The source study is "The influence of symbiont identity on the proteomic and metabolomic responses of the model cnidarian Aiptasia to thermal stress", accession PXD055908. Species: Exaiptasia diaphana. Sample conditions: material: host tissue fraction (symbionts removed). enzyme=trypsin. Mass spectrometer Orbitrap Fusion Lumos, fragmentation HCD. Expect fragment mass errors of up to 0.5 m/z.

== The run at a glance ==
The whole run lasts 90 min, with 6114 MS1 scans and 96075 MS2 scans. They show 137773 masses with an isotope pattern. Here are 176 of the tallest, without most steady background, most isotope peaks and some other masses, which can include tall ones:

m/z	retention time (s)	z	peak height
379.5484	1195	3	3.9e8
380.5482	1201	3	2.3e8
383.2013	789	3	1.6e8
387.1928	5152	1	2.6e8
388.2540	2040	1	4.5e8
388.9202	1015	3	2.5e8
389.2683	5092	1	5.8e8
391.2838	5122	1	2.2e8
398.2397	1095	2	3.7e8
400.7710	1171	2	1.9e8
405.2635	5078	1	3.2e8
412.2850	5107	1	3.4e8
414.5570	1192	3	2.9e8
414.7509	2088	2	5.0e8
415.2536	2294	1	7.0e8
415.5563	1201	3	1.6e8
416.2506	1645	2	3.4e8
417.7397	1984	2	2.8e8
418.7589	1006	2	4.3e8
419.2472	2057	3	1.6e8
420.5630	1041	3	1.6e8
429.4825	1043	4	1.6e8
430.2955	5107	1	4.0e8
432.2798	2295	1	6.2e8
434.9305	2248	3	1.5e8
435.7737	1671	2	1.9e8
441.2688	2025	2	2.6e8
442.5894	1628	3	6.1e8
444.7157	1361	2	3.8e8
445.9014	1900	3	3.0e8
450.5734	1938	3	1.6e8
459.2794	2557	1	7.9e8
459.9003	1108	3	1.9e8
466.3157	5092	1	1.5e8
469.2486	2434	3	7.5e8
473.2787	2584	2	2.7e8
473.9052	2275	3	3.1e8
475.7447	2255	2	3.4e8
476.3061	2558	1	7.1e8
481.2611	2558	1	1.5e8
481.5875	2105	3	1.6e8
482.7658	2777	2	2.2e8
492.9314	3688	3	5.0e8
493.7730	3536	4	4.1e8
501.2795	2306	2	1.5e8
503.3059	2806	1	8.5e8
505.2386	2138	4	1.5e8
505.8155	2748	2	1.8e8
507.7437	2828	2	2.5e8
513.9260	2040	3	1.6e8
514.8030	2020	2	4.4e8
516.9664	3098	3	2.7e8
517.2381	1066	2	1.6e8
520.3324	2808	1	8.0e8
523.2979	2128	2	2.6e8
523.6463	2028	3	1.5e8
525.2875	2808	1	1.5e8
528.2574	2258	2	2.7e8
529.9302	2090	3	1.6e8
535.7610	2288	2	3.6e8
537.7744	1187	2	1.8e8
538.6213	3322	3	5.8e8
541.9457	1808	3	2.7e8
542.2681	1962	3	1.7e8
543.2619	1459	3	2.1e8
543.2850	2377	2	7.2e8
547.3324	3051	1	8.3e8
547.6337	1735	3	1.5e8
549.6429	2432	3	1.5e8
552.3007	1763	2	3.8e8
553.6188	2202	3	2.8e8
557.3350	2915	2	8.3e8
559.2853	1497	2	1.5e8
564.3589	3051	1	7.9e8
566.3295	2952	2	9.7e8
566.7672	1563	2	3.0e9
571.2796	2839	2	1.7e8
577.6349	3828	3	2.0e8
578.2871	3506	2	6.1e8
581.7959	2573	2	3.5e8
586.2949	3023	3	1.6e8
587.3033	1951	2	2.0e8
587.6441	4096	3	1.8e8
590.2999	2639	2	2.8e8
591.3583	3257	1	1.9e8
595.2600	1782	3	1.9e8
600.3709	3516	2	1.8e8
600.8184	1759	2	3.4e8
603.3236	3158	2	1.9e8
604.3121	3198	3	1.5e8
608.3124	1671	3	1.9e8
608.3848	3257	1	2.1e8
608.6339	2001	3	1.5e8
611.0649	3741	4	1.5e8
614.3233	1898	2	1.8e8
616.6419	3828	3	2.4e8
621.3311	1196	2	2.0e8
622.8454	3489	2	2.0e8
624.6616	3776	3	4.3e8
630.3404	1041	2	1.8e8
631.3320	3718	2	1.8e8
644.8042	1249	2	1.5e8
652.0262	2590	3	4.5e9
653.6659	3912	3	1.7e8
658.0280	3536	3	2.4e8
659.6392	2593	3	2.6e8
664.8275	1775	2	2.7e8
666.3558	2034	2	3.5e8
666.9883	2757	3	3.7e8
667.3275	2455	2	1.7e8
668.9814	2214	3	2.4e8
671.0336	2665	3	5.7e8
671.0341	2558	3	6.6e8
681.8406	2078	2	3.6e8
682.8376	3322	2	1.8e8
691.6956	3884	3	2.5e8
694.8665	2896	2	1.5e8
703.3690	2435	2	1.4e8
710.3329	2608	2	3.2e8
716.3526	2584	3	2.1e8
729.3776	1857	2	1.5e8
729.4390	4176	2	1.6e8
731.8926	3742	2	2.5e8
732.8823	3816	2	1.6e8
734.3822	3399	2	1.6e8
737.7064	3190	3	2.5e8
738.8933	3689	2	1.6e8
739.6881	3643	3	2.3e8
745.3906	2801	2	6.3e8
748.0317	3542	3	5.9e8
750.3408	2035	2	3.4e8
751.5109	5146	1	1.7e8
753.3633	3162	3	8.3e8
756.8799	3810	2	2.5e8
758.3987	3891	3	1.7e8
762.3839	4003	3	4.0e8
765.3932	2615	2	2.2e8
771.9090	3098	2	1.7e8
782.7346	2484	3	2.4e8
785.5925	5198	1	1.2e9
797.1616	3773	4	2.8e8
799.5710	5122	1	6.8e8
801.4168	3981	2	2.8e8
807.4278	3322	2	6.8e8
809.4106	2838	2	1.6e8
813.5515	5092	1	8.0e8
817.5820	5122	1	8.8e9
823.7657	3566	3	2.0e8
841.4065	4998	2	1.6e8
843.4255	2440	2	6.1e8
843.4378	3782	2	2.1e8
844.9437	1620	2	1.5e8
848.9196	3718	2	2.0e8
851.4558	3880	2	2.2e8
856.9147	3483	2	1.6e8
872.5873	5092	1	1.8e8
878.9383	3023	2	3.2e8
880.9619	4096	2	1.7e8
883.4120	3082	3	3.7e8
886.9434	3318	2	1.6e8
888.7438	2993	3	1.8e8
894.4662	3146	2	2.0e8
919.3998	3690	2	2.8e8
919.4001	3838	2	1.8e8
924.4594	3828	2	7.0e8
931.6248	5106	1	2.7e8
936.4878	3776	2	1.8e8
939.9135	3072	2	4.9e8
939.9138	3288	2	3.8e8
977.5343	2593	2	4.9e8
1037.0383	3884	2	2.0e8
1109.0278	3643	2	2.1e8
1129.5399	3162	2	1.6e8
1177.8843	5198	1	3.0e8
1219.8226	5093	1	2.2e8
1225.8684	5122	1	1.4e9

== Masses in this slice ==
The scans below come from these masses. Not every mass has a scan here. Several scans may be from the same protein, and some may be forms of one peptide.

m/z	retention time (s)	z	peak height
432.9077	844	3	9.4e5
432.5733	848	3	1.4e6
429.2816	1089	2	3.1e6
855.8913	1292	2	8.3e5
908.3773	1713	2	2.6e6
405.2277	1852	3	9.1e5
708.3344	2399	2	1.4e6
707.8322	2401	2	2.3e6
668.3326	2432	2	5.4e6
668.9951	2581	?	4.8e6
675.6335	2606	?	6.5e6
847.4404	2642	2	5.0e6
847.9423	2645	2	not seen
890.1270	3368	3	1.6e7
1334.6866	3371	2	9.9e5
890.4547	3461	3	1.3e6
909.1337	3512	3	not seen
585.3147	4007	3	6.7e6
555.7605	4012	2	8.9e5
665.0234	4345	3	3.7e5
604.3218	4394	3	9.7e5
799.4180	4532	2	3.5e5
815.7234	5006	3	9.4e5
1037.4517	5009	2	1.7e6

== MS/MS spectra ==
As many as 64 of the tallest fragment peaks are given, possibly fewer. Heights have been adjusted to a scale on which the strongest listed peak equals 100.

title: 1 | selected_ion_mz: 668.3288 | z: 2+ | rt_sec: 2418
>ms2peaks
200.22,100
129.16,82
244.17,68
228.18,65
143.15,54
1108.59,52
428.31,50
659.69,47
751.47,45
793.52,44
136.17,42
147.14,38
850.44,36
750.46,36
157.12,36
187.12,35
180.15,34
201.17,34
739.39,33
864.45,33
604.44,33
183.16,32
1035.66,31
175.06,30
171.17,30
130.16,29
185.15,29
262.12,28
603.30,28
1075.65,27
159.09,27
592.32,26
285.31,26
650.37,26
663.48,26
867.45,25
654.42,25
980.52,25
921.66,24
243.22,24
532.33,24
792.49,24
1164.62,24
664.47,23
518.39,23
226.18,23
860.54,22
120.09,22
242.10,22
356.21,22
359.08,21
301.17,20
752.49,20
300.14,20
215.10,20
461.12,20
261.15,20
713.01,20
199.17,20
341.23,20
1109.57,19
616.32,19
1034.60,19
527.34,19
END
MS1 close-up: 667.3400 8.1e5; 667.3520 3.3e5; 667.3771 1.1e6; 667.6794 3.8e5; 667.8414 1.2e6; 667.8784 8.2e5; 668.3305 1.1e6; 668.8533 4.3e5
Interpreted peaks:
- 147.14: y1 +K
- 262.12: y2 +D
- 592.32: y5 +TND
- 739.39: y6 +F
- 867.45: y7 +Q
- 980.52: y8 +L
- 1108.59: y10 +GA
- 228.18: b2 +NL
- 285.31: b3 +G
- 356.21: b4 +A
- 129.16: y1-H2O
- 1034.60: y9-NH3
- 200.22: a2
- 659.69: precursor-H2O(2+)
- 120.09: imm. F
- 1109.57: y10 iso1
Top hit: NLGALQFTNDDK - 98%
Source protein: Carbonic anhydrase (A0A913WTA6)

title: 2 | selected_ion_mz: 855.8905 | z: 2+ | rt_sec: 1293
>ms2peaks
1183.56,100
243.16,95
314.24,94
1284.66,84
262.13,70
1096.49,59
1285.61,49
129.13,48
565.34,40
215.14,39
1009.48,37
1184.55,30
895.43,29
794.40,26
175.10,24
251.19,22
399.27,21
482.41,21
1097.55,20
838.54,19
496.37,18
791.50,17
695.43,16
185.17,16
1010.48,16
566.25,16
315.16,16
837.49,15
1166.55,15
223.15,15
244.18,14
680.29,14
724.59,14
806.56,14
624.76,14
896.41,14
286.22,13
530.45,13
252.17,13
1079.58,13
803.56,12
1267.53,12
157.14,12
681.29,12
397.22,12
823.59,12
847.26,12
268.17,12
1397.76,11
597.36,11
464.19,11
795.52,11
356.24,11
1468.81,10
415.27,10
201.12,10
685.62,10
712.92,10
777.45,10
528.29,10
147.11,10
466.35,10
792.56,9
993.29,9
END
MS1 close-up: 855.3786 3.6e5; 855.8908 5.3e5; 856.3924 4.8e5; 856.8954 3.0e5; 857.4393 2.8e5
Interpreted peaks:
- 175.10: y1 +R
- 262.13: y2 +S
- 464.19: y4 +SD
- 565.34: y5 +T
- 680.29: y6 +D
- 794.40: y7 +N
- 895.43: y8 +T
- 1009.48: y9 +N
- 1096.49: y10 +S
- 1183.56: y11 +S
- 1284.66: y12 +T
- 1397.76: y13 +L
- 1468.81: y14 +A
- 243.16: b2 +LE
- 314.24: b3 +A
- 528.29: b5 +LT
- 157.14: y1-H2O
- 777.45: y7-NH3
- 1166.55: y11-NH3
- 1267.53: y12-NH3
- 597.36: b6-H2O
- 215.14: a2
- 286.22: a3
- 399.27: a4
- 566.25: y5 iso1
- 795.52: y7 iso1
- 896.41: y8 iso1
- 1010.48: y9 iso1
- 1097.55: y10 iso1
- 1184.55: y11 iso1
- 1285.61: y12 iso1
Top hit: LEALTSSNTNDTSDSR - 99%
Source protein: Neurabin-1 (A0A913WW98)

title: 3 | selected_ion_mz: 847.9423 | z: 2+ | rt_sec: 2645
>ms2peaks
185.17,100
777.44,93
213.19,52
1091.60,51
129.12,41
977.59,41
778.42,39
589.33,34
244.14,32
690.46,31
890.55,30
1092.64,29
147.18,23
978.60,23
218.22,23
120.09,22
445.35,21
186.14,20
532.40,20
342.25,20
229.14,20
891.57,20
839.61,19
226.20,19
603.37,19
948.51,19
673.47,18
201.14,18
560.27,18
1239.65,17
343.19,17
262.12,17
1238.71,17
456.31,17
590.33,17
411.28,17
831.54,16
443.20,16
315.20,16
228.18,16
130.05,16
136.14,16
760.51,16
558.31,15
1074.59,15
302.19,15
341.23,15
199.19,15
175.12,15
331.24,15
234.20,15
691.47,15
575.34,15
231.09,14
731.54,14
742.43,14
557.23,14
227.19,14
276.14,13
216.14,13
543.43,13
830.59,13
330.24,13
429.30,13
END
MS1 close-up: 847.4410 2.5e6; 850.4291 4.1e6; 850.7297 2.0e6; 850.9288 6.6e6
Interpreted peaks:
- 147.18: y1 +K
- 218.22: y2 +A
- 331.24: y3 +L
- 445.35: y4 +N
- 532.40: y5 +S
- 589.33: y6 +G
- 690.46: y7 +T
- 777.44: y8 +S
- 890.55: y9 +I
- 977.59: y10 +S
- 1091.60: y11 +N
- 1238.71: y12 +F
- 213.19: b2 +LV
- 342.25: b3 +E
- 456.31: b4 +N
- 603.37: b5 +F
- 129.12: y1-H2O
- 201.14: y2-NH3
- 1074.59: y11-NH3
- 185.17: a2
- 575.34: a5
- 120.09: imm. F
- 590.33: y6 iso1
- 691.47: y7 iso1
- 778.42: y8 iso1
- 891.57: y9 iso1
- 978.60: y10 iso1
- 1092.64: y11 iso1
Top hit: LVENFNSISTGSNLAK at M+1 - 99%
Source protein: Uncharacterized protein (A0A913XKM9)

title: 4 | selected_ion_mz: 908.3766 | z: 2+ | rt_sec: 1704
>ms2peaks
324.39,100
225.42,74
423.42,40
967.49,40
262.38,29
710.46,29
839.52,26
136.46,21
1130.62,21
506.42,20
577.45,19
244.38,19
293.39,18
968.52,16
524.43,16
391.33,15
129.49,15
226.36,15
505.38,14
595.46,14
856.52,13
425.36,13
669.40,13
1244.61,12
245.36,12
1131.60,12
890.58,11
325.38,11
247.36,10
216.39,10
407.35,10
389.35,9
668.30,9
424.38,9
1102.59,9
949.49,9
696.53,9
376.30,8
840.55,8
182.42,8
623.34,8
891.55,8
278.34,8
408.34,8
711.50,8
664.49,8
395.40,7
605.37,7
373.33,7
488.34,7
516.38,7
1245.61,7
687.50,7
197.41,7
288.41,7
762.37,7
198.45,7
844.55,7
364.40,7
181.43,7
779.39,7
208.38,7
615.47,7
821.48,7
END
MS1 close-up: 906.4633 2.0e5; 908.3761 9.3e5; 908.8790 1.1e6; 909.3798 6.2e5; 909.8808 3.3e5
Interpreted peaks:
- 182.42: y1 +Y
- 425.36: y3 +NE
- 225.42: b2 +SH
- 324.39: b3 +V
- 423.42: b4 +V
- 524.43: b5 +T
- 595.46: b6 +A
- 710.46: b7 +D
- 839.52: b8 +E
- 967.49: b9 +Q
- 1130.62: b10 +Y
- 1244.61: b11 +N
- 696.53: b12(2+) +M(ox)
- 407.35: y3-H2O
- 668.30: y5-H2O
- 669.40: y5-NH3
- 506.42: b5-H2O
- 577.45: b6-H2O
- 821.48: b8-H2O
- 949.49: b9-H2O
- 197.41: a2
- 395.40: a4
- 424.38: b4 iso1
- 711.50: b7 iso1
- 840.55: b8 iso1
- 968.52: b9 iso1
- 1131.60: b10 iso1
- 1245.61: b11 iso1
Top hit: SHVVTADEQYNM(ox)NEY - 99%
Source protein: Uncharacterized protein (A0A913WSF2)

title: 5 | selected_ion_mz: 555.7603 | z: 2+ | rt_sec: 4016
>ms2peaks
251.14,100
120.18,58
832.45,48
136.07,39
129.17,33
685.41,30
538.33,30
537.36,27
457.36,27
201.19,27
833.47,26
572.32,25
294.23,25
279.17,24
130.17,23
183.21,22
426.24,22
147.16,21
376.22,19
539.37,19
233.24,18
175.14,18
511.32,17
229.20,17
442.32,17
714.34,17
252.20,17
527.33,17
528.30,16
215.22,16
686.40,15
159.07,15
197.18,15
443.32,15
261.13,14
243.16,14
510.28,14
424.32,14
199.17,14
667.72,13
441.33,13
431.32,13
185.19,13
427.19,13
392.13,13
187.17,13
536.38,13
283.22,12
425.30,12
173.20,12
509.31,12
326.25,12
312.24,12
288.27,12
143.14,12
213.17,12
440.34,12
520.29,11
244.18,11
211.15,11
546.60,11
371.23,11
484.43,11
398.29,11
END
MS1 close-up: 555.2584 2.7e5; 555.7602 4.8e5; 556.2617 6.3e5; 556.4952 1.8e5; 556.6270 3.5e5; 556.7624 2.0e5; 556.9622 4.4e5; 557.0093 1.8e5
Interpreted peaks: none
Top hit: not identified

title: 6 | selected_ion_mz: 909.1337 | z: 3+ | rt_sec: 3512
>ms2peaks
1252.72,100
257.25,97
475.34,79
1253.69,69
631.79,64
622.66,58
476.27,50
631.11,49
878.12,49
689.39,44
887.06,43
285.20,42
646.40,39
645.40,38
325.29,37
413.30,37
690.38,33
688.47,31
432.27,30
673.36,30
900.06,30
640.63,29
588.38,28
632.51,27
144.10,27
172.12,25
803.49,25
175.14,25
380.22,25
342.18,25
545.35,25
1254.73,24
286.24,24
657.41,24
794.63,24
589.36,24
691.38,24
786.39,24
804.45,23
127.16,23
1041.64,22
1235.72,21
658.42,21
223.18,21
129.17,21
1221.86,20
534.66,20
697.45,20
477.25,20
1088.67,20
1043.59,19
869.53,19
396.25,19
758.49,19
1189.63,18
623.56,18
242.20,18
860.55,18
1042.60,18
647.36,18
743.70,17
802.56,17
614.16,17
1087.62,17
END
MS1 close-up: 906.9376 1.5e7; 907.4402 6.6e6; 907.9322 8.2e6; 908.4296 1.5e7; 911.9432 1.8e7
Interpreted peaks:
- 432.27: y4
- 545.35: y5 +I
- 673.36: y6 +Q
- 1041.64: y10
- 1252.72: y12 +PN
- 172.12: b1 +(cam)-N
- 285.20: b2 +L
- 342.18: b3 +G
- 413.30: b4 +A
- 129.17: y1-H2O
- 869.53: y8-H2O
- 1235.72: y12-NH3
- 396.25: b4-NH3
- 144.10: a1
- 257.25: a2
- 786.39: y7 or b14(2+)
- 1042.60: y10 iso1
- 1253.69: y12 iso1
Top hit: (cam)-NLGALQFTNDDKVPNGPTLQIGNNK - 40%
Source protein: Carbonic anhydrase (A0A913WTA6), if the peptide is right

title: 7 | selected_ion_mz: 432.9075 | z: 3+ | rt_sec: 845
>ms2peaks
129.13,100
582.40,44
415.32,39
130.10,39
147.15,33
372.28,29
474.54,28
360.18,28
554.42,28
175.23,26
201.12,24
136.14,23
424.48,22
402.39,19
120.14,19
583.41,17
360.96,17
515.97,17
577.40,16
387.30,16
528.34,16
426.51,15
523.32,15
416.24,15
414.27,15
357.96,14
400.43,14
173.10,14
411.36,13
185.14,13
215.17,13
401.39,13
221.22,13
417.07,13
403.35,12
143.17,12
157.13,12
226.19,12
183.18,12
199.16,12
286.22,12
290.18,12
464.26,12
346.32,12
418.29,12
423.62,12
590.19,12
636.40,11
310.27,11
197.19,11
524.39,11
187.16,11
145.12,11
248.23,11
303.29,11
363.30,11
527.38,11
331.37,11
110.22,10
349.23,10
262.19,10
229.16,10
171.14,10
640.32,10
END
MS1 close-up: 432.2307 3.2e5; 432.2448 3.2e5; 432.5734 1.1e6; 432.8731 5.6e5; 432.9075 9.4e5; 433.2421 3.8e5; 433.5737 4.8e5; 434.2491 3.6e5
Interpreted peaks:
- 147.15: y1 +K
- 248.23: y2 +T
- 349.23: y3 +T
- 464.26: y4 +D
- 577.40: y5 +I
- 357.96: y6(2+) +H
- 414.27: y7(2+) +I
- 372.28: b3 +RQS
- 582.40: b5 +PI
- 474.54: b8(2+) +HID
- 129.13: a1 or y1-H2O
- 110.22: imm. H
- 583.41: b5 iso1
Top hit: RQSPIHIDTTK at M+1 - 99%
Source protein: Carbonic anhydrase (A0A913WTA6)

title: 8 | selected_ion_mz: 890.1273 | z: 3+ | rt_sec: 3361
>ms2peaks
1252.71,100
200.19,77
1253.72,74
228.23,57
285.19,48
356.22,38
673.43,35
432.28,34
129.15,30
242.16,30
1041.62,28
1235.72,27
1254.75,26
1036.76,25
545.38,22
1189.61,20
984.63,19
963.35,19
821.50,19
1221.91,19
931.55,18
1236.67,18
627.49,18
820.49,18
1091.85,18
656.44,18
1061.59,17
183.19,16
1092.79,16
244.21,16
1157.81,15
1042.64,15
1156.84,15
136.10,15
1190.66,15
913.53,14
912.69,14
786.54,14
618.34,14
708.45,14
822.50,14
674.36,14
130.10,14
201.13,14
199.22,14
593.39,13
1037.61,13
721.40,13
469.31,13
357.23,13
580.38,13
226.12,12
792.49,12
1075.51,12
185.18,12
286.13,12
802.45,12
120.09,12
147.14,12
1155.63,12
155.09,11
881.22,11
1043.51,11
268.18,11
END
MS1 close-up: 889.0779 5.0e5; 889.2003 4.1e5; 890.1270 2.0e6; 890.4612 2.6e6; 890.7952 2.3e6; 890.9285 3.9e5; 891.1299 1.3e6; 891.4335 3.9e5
Against scan 1, this peptide measures about 1332.72 Da heavier. The peaks in common include scan 1's b2, b3, b4 and y1.
Interpreted peaks:
- 147.14: y1 +K
- 432.28: y4 +GNN
- 545.38: y5 +I
- 673.43: y6 +Q
- 786.54: y7 +L
- 984.63: y9 +PT
- 1041.62: y10 +G
- 1155.63: y11 +N
- 1252.71: y12 +P
- 912.69: y17(2+)
- 963.35: y18(2+) +T
- 1036.76: y19(2+) +F
- 228.23: b2 +NL
- 285.19: b3 +G
- 356.22: b4 +A
- 469.31: b5 +L
- 1189.61: b11
- 129.15: y1-H2O
- 244.21: y2-NH3
- 1235.72: y12-NH3
- 268.18: b3-NH3
- 580.38: b6-NH3
- 200.19: a2
- 931.55: a9
- 120.09: imm. F
- 674.36: y6 iso1
- 1042.64: y10 iso1
- 1190.66: b11 iso1
- 1236.67: y12-NH3 iso1
- 1253.72: y12 iso1
Top hit: NLGALQFTNDDKVPNGPTLQIGNNK - 99%
Source protein: Carbonic anhydrase (A0A913WTA6)

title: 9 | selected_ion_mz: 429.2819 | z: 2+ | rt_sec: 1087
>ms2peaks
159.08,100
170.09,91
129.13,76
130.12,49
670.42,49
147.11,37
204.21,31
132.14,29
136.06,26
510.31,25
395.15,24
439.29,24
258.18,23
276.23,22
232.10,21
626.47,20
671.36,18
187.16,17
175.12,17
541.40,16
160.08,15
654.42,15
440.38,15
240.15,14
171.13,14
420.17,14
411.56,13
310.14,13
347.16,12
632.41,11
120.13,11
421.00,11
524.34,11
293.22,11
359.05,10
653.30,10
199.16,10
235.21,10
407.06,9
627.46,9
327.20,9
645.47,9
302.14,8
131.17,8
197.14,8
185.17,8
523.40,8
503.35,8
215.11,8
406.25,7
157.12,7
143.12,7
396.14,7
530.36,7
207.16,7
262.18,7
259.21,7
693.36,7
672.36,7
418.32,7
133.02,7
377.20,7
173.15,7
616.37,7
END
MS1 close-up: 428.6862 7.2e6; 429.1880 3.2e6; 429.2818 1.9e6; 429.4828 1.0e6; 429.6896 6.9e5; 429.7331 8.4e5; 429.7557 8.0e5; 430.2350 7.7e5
Interpreted peaks:
- 147.11: y1 +K
- 276.23: y2 +E
- 347.16: y3 +A
- 503.35: y4 +R
- 616.37: y5 +L
- 129.13: y1-H2O
- 258.18: y2-H2O
- 693.36: b6-H2O
- 327.20: a3
- 420.17: precursor-H2O(2+)
Top hit: KLLRAEK - 30%; KLIRAEK - 30%; KILRAEK - 30%
Source protein: Dynein heavy chain 3, axonemal-like (A0A913YQ36)

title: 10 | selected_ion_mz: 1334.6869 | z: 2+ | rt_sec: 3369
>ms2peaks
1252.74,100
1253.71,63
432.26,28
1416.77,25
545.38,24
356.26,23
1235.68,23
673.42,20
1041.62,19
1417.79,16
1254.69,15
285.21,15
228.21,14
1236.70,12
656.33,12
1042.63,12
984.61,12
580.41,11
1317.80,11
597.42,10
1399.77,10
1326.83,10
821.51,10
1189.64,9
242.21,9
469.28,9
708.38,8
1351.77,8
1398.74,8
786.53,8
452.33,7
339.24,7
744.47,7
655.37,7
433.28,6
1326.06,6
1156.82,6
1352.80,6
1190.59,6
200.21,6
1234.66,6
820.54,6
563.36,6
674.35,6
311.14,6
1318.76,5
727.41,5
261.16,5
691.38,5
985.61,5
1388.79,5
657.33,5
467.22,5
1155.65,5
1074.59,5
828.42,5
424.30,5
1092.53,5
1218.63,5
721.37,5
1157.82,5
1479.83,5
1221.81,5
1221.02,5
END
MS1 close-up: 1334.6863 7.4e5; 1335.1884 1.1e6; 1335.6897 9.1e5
The same neutral mass as scan 8, at another charge and at about the same time. Shared peaks include scan 8's y4, y5, y6, y7, y9, y10, y11 and y12.
Interpreted peaks:
- 261.16: y2 +NK
- 432.26: y4 +GN
- 545.38: y5 +I
- 673.42: y6 +Q
- 786.53: y7 +L
- 984.61: y9 +PT
- 1041.62: y10 +G
- 1155.65: y11 +N
- 1252.74: y12 +P
- 1351.77: y13 +V
- 1479.83: y14 +K
- 228.21: b2 +NL
- 285.21: b3 +G
- 356.26: b4 +A
- 469.28: b5 +L
- 597.42: b6 +Q
- 744.47: b7 +F
- 1074.59: b10 +TND
- 1189.64: b11 +D
- 1317.80: b12 +K
- 1416.77: b13 +V
- 655.37: y6-H2O
- 656.33: y6-NH3
- 1234.66: y12-H2O
- 1235.68: y12-NH3
- 339.24: b4-NH3
- 452.33: b5-NH3
- 580.41: b6-NH3
- 727.41: b7-NH3
- 828.42: b8-NH3
- 1398.74: b13-H2O
- 1399.77: b13-NH3
- 200.21: a2
- 1388.79: a13
- 433.28: y4 iso1
- 657.33: y6-NH3 iso1
- 674.35: y6 iso1
- 985.61: y9 iso1
- 1042.63: y10 iso1
- 1190.59: b11 iso1
- 1236.70: y12-NH3 iso1
- 1253.71: y12 iso1
- 1318.76: b12 iso1
- 1352.80: y13 iso1
- 1417.79: b13 iso1
Top hit: NLGALQFTNDDKVPNGPTLQIGNNK - 99%
Source protein: Carbonic anhydrase (A0A913WTA6)

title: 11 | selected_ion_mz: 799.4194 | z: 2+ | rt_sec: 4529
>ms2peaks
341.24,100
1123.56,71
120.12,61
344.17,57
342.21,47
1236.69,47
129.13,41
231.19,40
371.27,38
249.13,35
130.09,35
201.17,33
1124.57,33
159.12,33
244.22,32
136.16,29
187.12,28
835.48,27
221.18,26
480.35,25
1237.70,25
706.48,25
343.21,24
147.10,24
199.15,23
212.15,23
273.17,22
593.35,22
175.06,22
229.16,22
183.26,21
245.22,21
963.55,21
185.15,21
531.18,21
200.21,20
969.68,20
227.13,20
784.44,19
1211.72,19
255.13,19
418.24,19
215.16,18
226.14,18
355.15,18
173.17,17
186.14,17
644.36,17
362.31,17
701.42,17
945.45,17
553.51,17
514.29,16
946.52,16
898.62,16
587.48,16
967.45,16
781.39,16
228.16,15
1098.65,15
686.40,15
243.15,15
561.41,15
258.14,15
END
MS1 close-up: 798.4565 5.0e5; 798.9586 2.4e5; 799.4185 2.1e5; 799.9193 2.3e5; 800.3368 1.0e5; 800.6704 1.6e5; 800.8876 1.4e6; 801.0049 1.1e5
Interpreted peaks:
- 147.10: y1 +K
- 480.35: y4 +DAF
- 593.35: y5 +L
- 706.48: y6 +L
- 835.48: y7 +E
- 418.24: y7(2+)
- 963.55: y8 +Q
- 1123.56: y9 +C(cam)
- 1236.69: y10 +L
- 249.13: b2 +FT
- 362.31: b3 +I
- 129.13: y1-H2O
- 231.19: b2-H2O
- 344.17: b3-H2O
- 221.18: a2
- 1124.57: y9 iso1
- 1237.70: y10 iso1
Top hit: FTILC(cam)QELLDAFK - 99%
Source protein: GH18 domain-containing protein (A0A913XU02)

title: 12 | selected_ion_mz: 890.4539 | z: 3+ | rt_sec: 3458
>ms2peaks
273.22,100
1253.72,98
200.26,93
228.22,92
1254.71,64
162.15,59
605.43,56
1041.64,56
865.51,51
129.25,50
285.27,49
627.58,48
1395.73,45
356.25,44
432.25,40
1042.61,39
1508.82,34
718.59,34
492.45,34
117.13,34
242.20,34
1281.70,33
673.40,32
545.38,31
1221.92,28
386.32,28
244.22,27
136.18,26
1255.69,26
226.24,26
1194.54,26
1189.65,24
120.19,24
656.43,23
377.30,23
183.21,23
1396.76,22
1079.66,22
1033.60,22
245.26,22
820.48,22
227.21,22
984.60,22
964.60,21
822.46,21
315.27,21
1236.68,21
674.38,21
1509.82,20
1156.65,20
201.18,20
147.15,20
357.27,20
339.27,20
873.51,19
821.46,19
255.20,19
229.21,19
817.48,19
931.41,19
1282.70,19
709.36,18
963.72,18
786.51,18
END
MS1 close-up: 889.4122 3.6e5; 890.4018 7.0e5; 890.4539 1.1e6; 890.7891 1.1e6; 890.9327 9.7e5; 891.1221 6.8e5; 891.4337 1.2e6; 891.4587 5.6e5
Compared with scan 8, this peptide measures about 0.98 Da heavier. Recurring here: scan 8's y1, y4, y5, y6, y7, y9, y10 and y18(2+).
Interpreted peaks:
- 147.15: y1 +K
- 432.25: y4 +GNN
- 545.38: y5 +I
- 273.22: y5(2+)
- 673.40: y6 +Q
- 786.51: y7 +L
- 984.60: y9 +PT
- 1041.64: y10 +G
- 1156.65: y11 +N(deam)
- 1253.72: y12 +P
- 627.58: y12(2+)
- 963.72: y18(2+)
- 1221.92: y23(2+)
- 228.22: b2 +NL
- 285.27: b3 +G
- 356.25: b4 +A
- 1189.65: b11
- 709.36: b13(2+) +KV
- 129.25: y1-H2O
- 244.22: y2-NH3
- 656.43: y6-NH3
- 1236.68: y12-NH3
- 339.27: b4-NH3
- 200.26: a2
- 817.48: a8
- 120.19: imm. F
- 1042.61: y10 iso1
- 1254.71: y12 iso1
Top hit: NLGALQFTNDDKVPN(deam)GPTLQIGNNK - 95%
Source protein: Carbonic anhydrase (A0A913WTA6)

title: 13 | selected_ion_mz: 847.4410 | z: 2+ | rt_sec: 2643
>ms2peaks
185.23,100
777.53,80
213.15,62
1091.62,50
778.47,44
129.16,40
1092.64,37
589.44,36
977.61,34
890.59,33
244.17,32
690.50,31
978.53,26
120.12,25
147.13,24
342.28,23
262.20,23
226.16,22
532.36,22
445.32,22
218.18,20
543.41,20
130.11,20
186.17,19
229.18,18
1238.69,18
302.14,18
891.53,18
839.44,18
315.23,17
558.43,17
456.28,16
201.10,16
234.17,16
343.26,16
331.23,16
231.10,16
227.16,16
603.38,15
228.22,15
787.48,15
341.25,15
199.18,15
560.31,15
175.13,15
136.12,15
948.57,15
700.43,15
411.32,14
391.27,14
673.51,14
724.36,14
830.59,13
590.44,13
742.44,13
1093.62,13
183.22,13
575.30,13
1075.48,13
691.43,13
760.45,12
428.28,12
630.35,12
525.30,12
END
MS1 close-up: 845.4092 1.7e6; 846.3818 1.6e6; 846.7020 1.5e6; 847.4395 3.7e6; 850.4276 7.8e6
Interpreted peaks:
- 147.13: y1 +K
- 218.18: y2 +A
- 331.23: y3 +L
- 445.32: y4 +N
- 532.36: y5 +S
- 589.44: y6 +G
- 690.50: y7 +T
- 777.53: y8 +S
- 890.59: y9 +I
- 977.61: y10 +S
- 1091.62: y11 +N
- 1238.69: y12 +F
- 213.15: b2 +LV
- 342.28: b3 +E
- 456.28: b4 +N
- 603.38: b5 +F
- 129.16: y1-H2O
- 760.45: y8-NH3
- 700.43: b6-NH3
- 787.48: b7-NH3
- 185.23: a2
- 575.30: a5
- 428.28: a4 or y4-NH3
- 120.12: imm. F
- 590.44: y6 iso1
- 691.43: y7 iso1
- 778.47: y8 iso1
- 891.53: y9 iso1
- 978.53: y10 iso1
- 1092.64: y11 iso1
Top hit: LVENFNSISTGSNLAK - 99%
Source protein: Uncharacterized protein (A0A913XKM9)

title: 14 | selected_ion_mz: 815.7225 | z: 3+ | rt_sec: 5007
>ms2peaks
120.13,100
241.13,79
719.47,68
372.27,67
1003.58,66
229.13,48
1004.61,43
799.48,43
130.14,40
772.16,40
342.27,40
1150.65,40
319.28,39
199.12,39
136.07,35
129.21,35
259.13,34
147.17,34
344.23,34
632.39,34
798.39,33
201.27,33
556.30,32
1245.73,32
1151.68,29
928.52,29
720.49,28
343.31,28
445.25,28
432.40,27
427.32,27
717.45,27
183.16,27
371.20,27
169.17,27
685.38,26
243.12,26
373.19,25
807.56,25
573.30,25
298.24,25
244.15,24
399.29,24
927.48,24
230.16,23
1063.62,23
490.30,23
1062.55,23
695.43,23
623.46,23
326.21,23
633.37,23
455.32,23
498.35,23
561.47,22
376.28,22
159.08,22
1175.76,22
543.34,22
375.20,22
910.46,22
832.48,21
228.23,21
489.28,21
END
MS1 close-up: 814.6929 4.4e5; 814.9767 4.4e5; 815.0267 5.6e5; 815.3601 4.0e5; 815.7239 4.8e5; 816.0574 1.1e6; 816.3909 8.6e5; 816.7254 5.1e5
Interpreted peaks:
- 147.17: y1 +K
- 319.28: y3 +TA
- 432.40: y4 +I
- 561.47: y5 +E
- 632.39: y6 +A
- 719.47: y7 +S
- 832.48: y8 +L
- 1003.58: y10 +GN
- 1150.65: y11 +F
- 130.14: b1 +(ac)-S
- 259.13: b2 +E
- 372.27: b3 +L
- 910.46: b7
- 807.56: b13(2+)
- 129.21: y1-H2O
- 543.34: y5-H2O
- 928.52: y9-H2O
- 241.13: b2-H2O
- 798.39: b13-H2O(2+)
- 344.23: a3
- 120.13: imm. F
- 136.07: imm. Y
- 720.49: y7 iso1
- 1004.61: y10 iso1
- 1151.68: y11 iso1
Top hit: (ac)-SELFNNYEQQFGNLSAEITAK - 99%
Source protein: Vesicle transport through interaction with t-SNAREs homolog 1A (A0A913XG38)

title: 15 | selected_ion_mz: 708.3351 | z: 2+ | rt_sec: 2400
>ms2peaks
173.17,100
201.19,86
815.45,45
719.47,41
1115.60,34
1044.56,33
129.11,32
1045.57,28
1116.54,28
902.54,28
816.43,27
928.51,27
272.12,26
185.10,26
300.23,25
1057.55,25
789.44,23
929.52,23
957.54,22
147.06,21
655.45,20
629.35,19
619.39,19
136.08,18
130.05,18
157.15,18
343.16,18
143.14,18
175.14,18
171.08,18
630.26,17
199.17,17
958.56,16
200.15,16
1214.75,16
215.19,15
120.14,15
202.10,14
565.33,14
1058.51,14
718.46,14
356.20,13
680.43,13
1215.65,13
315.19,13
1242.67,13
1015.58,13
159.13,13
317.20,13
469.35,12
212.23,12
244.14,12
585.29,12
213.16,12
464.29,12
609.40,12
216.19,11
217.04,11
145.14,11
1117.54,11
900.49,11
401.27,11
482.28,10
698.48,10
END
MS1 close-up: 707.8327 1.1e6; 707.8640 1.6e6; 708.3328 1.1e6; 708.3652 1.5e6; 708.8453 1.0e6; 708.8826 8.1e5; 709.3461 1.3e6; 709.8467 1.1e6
Interpreted peaks:
- 175.14: y1 +R
- 482.28: y4 +GSY
- 629.35: y5 +F
- 815.45: y7 +GE
- 928.51: y8 +L
- 1057.55: y9 +E
- 1242.67: y12 +GGA
- 173.17: b2 +AT
- 157.15: y1-H2O
- 464.29: y4-H2O
- 212.23: b3-H2O
- 469.35: b6-H2O
- 145.14: a2
- 120.14: imm. F
- 136.08: imm. Y
- 816.43: y7 iso1
- 1058.51: y9 iso1
Top hit: ATGGAELGEFGSYR at M+1 - 99%
Source protein: Uncharacterized protein (A0A913XKM9)

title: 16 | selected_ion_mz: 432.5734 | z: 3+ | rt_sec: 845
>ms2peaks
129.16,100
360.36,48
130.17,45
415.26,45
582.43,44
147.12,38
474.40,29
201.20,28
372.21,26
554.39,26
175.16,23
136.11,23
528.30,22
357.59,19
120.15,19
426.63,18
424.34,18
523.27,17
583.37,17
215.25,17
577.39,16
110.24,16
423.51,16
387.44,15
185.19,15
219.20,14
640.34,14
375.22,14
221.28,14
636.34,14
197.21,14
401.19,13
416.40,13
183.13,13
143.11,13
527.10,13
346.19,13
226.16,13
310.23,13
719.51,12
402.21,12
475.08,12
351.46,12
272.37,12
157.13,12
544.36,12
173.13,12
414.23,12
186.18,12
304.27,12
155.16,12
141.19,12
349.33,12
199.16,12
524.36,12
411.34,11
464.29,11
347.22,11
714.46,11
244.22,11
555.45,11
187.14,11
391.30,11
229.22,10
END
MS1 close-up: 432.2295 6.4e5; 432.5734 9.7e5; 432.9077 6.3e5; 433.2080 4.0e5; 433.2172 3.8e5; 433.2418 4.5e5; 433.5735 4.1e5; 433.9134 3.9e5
Interpreted peaks:
- 147.12: y1 +K
- 349.33: y3 +TT
- 464.29: y4 +D
- 577.39: y5 +I
- 714.46: y6 +H
- 414.23: y7(2+) +I
- 372.21: b3 +RQS
- 582.43: b5 +PI
- 719.51: b6 +H
- 360.36: b6(2+)
- 474.40: b8(2+) +ID
- 129.16: a1 or y1-H2O
- 110.24: imm. H
- 583.37: b5 iso1
Top hit: RQSPIHIDTTK - 99%
Source protein: Carbonic anhydrase (A0A913WTA6)

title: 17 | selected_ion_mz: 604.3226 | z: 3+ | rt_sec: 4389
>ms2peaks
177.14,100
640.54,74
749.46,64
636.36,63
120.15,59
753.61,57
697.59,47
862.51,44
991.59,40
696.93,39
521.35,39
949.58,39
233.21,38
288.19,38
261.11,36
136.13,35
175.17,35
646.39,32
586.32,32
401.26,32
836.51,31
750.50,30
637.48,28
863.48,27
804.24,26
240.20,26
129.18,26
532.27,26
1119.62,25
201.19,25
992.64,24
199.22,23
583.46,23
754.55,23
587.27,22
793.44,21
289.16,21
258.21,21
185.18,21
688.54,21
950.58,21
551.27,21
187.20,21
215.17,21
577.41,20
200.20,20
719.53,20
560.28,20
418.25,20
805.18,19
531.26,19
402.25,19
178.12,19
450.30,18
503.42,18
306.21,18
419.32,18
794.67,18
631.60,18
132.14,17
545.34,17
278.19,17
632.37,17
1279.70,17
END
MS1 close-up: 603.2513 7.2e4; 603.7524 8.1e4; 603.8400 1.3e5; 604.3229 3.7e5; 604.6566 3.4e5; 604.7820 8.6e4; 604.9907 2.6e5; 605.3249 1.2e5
Interpreted peaks:
- 175.17: y1 +R
- 450.30: y3 +FK
- 521.35: y4 +A
- 261.11: y4(2+)
- 636.36: y5 +D
- 749.46: y6 +L
- 862.51: y7 +L
- 991.59: y8 +E
- 1119.62: y9 +Q
- 560.28: y9(2+)
- 1279.70: y10 +C(cam)
- 640.54: y10(2+)
- 696.93: y11(2+) +L
- 753.61: y12(2+) +I
- 804.24: y13(2+) +T
- 306.21: b2 +(cam)-FT
- 949.58: b7
- 401.26: b3-H2O
- 177.14: a1
- 278.19: a2
- 288.19: b2-H2O or y7(3+)
- 120.15: imm. F
- 637.48: y5 iso1
- 750.50: y6 iso1
- 863.48: y7 iso1
- 950.58: b7 iso1
- 992.64: y8 iso1
Top hit: (cam)-FTILC(cam)QELLDAFKR - 70%
Source protein: GH18 domain-containing protein (A0A913XU02), if the peptide is right

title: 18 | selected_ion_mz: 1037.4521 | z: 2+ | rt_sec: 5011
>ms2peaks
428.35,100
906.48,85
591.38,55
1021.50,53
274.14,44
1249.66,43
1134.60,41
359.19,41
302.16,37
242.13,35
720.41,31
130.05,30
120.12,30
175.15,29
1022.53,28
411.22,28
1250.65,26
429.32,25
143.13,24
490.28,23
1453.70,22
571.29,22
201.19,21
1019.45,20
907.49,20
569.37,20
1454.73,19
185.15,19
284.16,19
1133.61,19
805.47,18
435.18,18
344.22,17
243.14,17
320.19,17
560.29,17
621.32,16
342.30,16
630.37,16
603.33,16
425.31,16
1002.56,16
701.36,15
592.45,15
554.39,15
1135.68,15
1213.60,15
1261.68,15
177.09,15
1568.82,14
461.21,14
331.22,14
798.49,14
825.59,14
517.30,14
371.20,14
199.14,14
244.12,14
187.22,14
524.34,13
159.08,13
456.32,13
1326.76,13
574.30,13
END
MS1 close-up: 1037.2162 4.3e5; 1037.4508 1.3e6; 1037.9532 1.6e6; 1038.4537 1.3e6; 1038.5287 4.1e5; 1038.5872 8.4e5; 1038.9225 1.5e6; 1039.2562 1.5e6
Interpreted peaks:
- 175.15: y1 +R
- 428.35: y4 +PGV
- 591.38: y5 +Y
- 720.41: y6 +E
- 906.48: y7 +W
- 1021.50: y8 +D
- 1134.60: y9 +L
- 1249.66: y10 +D
- 1453.70: y12 +GF
- 1568.82: y13 +D
- 302.16: b2 +DW
- 359.19: b3 +G
- 621.32: b5 +FD
- 411.22: y4-NH3
- 574.30: y5-NH3
- 284.16: b2-H2O
- 603.33: b5-H2O
- 274.14: a2 or y2
- 331.22: y3 or a3
- 120.12: imm. F
- 159.08: imm. W
- 429.32: y4 iso1
- 592.45: y5 iso1
- 907.49: y7 iso1
- 1022.53: y8 iso1
- 1135.68: y9 iso1
- 1250.65: y10 iso1
- 1454.73: y12 iso1
Top hit: DWGFDGFDLDWEYPGVR - 99%
Source protein: GH18 domain-containing protein (A0A913XU02)

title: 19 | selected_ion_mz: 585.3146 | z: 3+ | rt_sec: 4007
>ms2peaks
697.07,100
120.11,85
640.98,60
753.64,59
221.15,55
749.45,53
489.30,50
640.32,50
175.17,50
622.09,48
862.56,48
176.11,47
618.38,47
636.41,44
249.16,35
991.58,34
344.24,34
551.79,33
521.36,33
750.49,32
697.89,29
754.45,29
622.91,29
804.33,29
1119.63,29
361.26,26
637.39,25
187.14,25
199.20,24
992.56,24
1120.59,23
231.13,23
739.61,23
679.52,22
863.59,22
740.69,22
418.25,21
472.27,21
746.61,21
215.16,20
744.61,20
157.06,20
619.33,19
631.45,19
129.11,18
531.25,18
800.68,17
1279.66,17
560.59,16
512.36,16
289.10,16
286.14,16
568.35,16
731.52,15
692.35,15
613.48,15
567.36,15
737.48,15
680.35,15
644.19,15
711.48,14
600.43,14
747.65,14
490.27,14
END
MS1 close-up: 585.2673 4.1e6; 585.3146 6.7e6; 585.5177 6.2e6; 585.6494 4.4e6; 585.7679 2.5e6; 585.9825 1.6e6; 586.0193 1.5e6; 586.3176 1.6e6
Relative to scan 11, this peptide measures about 156.10 Da heavier. The peaks in common include that scan's b2. Shifted by that mass: that scan's y4 to 636.41 (y5 here), y5 to 749.45 (y6 here), y6 to 862.56 (y7 here), y7 to 991.58 (y8 here), y8 to 1119.63 (y9 here).
Interpreted peaks:
- 175.17: y1 +R
- 521.36: y4 +AFK
- 636.41: y5 +D
- 749.45: y6 +L
- 862.56: y7 +L
- 991.58: y8 +E
- 1119.63: y9 +Q
- 560.59: y9(2+)
- 1279.66: y10 +C(cam)
- 640.32: y10(2+)
- 697.07: y11(2+) +L
- 753.64: y12(2+) +I
- 804.33: y13(2+) +T
- 249.16: b2 +FT
- 157.06: y1-H2O
- 731.52: y6-H2O
- 631.45: y10-H2O(2+)
- 744.61: y12-H2O(2+)
- 231.13: b2-H2O
- 344.24: b3-H2O
- 221.15: a2
- 618.38: y5-H2O or b5-NH3
- 120.11: imm. F
- 750.49: y6 iso1
- 863.59: y7 iso1
- 992.56: y8 iso1
- 1120.59: y9 iso1
Top hit: FTILC(cam)QELLDAFKR - 99%
Source protein: GH18 domain-containing protein (A0A913XU02)

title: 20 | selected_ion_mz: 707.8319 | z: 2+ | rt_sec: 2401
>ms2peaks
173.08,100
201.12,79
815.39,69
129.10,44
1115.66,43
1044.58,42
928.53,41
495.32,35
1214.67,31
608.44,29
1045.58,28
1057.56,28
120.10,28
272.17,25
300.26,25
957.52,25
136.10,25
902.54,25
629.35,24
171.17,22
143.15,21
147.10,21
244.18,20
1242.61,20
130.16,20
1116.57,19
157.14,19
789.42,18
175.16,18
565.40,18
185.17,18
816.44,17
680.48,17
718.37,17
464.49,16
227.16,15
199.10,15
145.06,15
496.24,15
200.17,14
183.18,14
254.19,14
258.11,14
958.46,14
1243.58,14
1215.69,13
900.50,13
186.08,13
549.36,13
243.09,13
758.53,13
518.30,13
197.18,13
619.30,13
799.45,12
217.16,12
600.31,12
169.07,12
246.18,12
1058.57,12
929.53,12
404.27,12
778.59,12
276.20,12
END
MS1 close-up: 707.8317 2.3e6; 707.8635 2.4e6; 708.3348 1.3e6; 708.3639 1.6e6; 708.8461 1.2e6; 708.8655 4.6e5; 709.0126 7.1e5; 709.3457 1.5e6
Interpreted peaks:
- 175.16: y1 +R
- 629.35: y5
- 758.53: y6 +E
- 815.39: y7 +G
- 928.53: y8 +L
- 1057.56: y9 +E
- 1242.61: y12 +GGA
- 173.08: b2 +AT
- 600.31: b7
- 157.14: y1-H2O
- 145.06: a2
- 120.10: imm. F
- 136.10: imm. Y
- 816.44: y7 iso1
- 929.53: y8 iso1
- 1058.57: y9 iso1
- 1243.58: y12 iso1
Top hit: ATGGAELGEFGSYR - 99%
Source protein: Uncharacterized protein (A0A913XKM9)

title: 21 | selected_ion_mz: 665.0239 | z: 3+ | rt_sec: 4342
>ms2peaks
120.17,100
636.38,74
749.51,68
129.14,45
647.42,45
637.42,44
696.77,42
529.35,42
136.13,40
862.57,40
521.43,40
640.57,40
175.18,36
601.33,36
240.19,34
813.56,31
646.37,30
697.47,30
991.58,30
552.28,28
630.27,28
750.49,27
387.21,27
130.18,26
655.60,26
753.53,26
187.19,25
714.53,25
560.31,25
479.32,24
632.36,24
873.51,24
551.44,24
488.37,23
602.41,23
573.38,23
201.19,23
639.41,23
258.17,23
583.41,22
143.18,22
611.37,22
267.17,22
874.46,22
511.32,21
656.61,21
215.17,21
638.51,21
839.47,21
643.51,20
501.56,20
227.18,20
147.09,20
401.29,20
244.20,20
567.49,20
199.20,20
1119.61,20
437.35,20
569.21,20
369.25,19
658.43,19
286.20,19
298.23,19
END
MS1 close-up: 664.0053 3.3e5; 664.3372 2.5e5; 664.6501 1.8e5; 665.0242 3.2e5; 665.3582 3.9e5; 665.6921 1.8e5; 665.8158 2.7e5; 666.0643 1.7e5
Relative to scan 19, this peptide measures about 239.13 Da heavier. The peaks in common include that scan's y6, y7, y8, y9, y9(2+), y10(2+), y11(2+) and y12(2+). Moved by the same mass: that scan's b2 to 488.37 (b4 here).
Interpreted peaks:
- 175.18: y1 +R
- 521.43: y4 +AFK
- 636.38: y5 +D
- 749.51: y6 +L
- 862.57: y7 +L
- 991.58: y8 +E
- 1119.61: y9 +Q
- 560.31: y9(2+)
- 640.57: y10(2+) +C(cam)
- 696.77: y11(2+) +L
- 753.53: y12(2+) +I
- 240.19: b2 +(pyro)-QK
- 387.21: b3 +F
- 488.37: b4 +T
- 601.33: b5 +I
- 714.53: b6 +L
- 286.20: y2-NH3
- 369.25: b3-H2O
- 583.41: b5-H2O
- 573.38: a5
- 120.17: imm. F
- 750.49: y6 iso1
Top hit: (pyro)-QKFTILC(cam)QELLDAFKR - 99%
Source protein: GH18 domain-containing protein (A0A913XU02)

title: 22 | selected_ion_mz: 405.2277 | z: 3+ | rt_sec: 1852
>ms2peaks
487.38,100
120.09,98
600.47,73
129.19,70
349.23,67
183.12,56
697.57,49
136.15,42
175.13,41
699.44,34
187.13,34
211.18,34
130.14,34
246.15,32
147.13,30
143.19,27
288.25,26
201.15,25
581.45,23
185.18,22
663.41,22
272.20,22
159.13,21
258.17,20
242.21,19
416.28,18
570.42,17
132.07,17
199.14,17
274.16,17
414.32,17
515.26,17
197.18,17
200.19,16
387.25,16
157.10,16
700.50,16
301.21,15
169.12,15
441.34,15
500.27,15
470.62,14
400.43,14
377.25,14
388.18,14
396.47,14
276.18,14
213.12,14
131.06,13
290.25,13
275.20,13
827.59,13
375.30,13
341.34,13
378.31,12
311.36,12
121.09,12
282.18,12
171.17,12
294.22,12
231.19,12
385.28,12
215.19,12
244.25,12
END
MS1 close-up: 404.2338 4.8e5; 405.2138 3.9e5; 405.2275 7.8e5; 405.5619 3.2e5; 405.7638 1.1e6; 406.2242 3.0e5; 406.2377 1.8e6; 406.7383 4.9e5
Interpreted peaks:
- 175.13: y1 +R
- 272.20: y2 +P
- 400.43: y3 +K
- 570.42: y5 +GL
- 699.44: y6 +E
- 827.59: y7 +Q
- 414.32: y7(2+)
- 274.16: b2 +SW
- 387.25: b3 +I
- 515.26: b4 +Q
- 157.10: y1-H2O
- 246.15: a2
- 159.13: imm. W
- 700.50: y6 iso1
Top hit: SWIQEGLKPR - 90%
Source protein: Methionine--tRNA ligase, cytoplasmic (A0A913WR68)

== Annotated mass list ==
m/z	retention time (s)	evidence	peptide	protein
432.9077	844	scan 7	RQSPIHIDTTK at M+1	Carbonic anhydrase (A0A913WTA6)
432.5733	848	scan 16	RQSPIHIDTTK	Carbonic anhydrase (A0A913WTA6)
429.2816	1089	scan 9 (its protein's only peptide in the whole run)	KLLRAEK (I or L uncertain)	Dynein heavy chain 3, axonemal-like (A0A913YQ36) (rests on one peptide)
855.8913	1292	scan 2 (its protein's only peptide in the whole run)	LEALTSSNTNDTSDSR	Neurabin-1 (A0A913WW98) (rests on one peptide)
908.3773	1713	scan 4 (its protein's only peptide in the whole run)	SHVVTADEQYNM(ox)NEY	Uncharacterized protein (A0A913WSF2) (rests on one peptide)
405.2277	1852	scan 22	SWIQEGLKPR	Methionine--tRNA ligase, cytoplasmic (A0A913WR68)
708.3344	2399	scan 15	ATGGAELGEFGSYR at M+1	Uncharacterized protein (A0A913XKM9)
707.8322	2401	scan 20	ATGGAELGEFGSYR	Uncharacterized protein (A0A913XKM9)
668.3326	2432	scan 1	NLGALQFTNDDK	Carbonic anhydrase (A0A913WTA6)
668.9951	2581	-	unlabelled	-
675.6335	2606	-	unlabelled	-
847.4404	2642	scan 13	LVENFNSISTGSNLAK	Uncharacterized protein (A0A913XKM9)
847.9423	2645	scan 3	LVENFNSISTGSNLAK at M+1	Uncharacterized protein (A0A913XKM9)
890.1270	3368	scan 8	NLGALQFTNDDKVPNGPTLQIGNNK	Carbonic anhydrase (A0A913WTA6)
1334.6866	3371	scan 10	NLGALQFTNDDKVPNGPTLQIGNNK	Carbonic anhydrase (A0A913WTA6)
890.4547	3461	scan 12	NLGALQFTNDDKVPN(deam)GPTLQIGNNK	Carbonic anhydrase (A0A913WTA6)
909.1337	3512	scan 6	(cam)-NLGALQFTNDDKVPNGPTLQIGNNK (only a guess)	Carbonic anhydrase (A0A913WTA6), if the peptide is right
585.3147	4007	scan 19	FTILC(cam)QELLDAFKR	GH18 domain-containing protein (A0A913XU02)
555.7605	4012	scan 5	unlabelled	-
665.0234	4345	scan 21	(pyro)-QKFTILC(cam)QELLDAFKR	GH18 domain-containing protein (A0A913XU02)
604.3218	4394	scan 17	(cam)-FTILC(cam)QELLDAFKR (uncertain)	GH18 domain-containing protein (A0A913XU02), if the peptide is right
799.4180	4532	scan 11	FTILC(cam)QELLDAFK	GH18 domain-containing protein (A0A913XU02)
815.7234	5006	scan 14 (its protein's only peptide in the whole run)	(ac)-SELFNNYEQQFGNLSAEITAK	Vesicle transport through interaction with t-SNAREs homolog 1A (A0A913XG38) (rests on one peptide)
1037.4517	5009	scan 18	DWGFDGFDLDWEYPGVR	GH18 domain-containing protein (A0A913XU02)

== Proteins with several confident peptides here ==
- Scans 1, 7, 8, 10, 12 and 16: 3 peptides of Carbonic anhydrase (A0A913WTA6). These scans cover residues 49-59 and 64-88 of its 313 residues. Scan 6 may belong here too.
- Scans 3, 13, 15 and 20: 2 peptides of Uncharacterized protein (A0A913XKM9). These scans cover residues 275-288 and 1366-1381 of its 1854 residues.
- Scans 11, 18, 19 and 21: 4 peptides of GH18 domain-containing protein (A0A913XU02). These scans cover residues 129-145 and 154-169 of its 453 residues. Scan 17 may belong here too.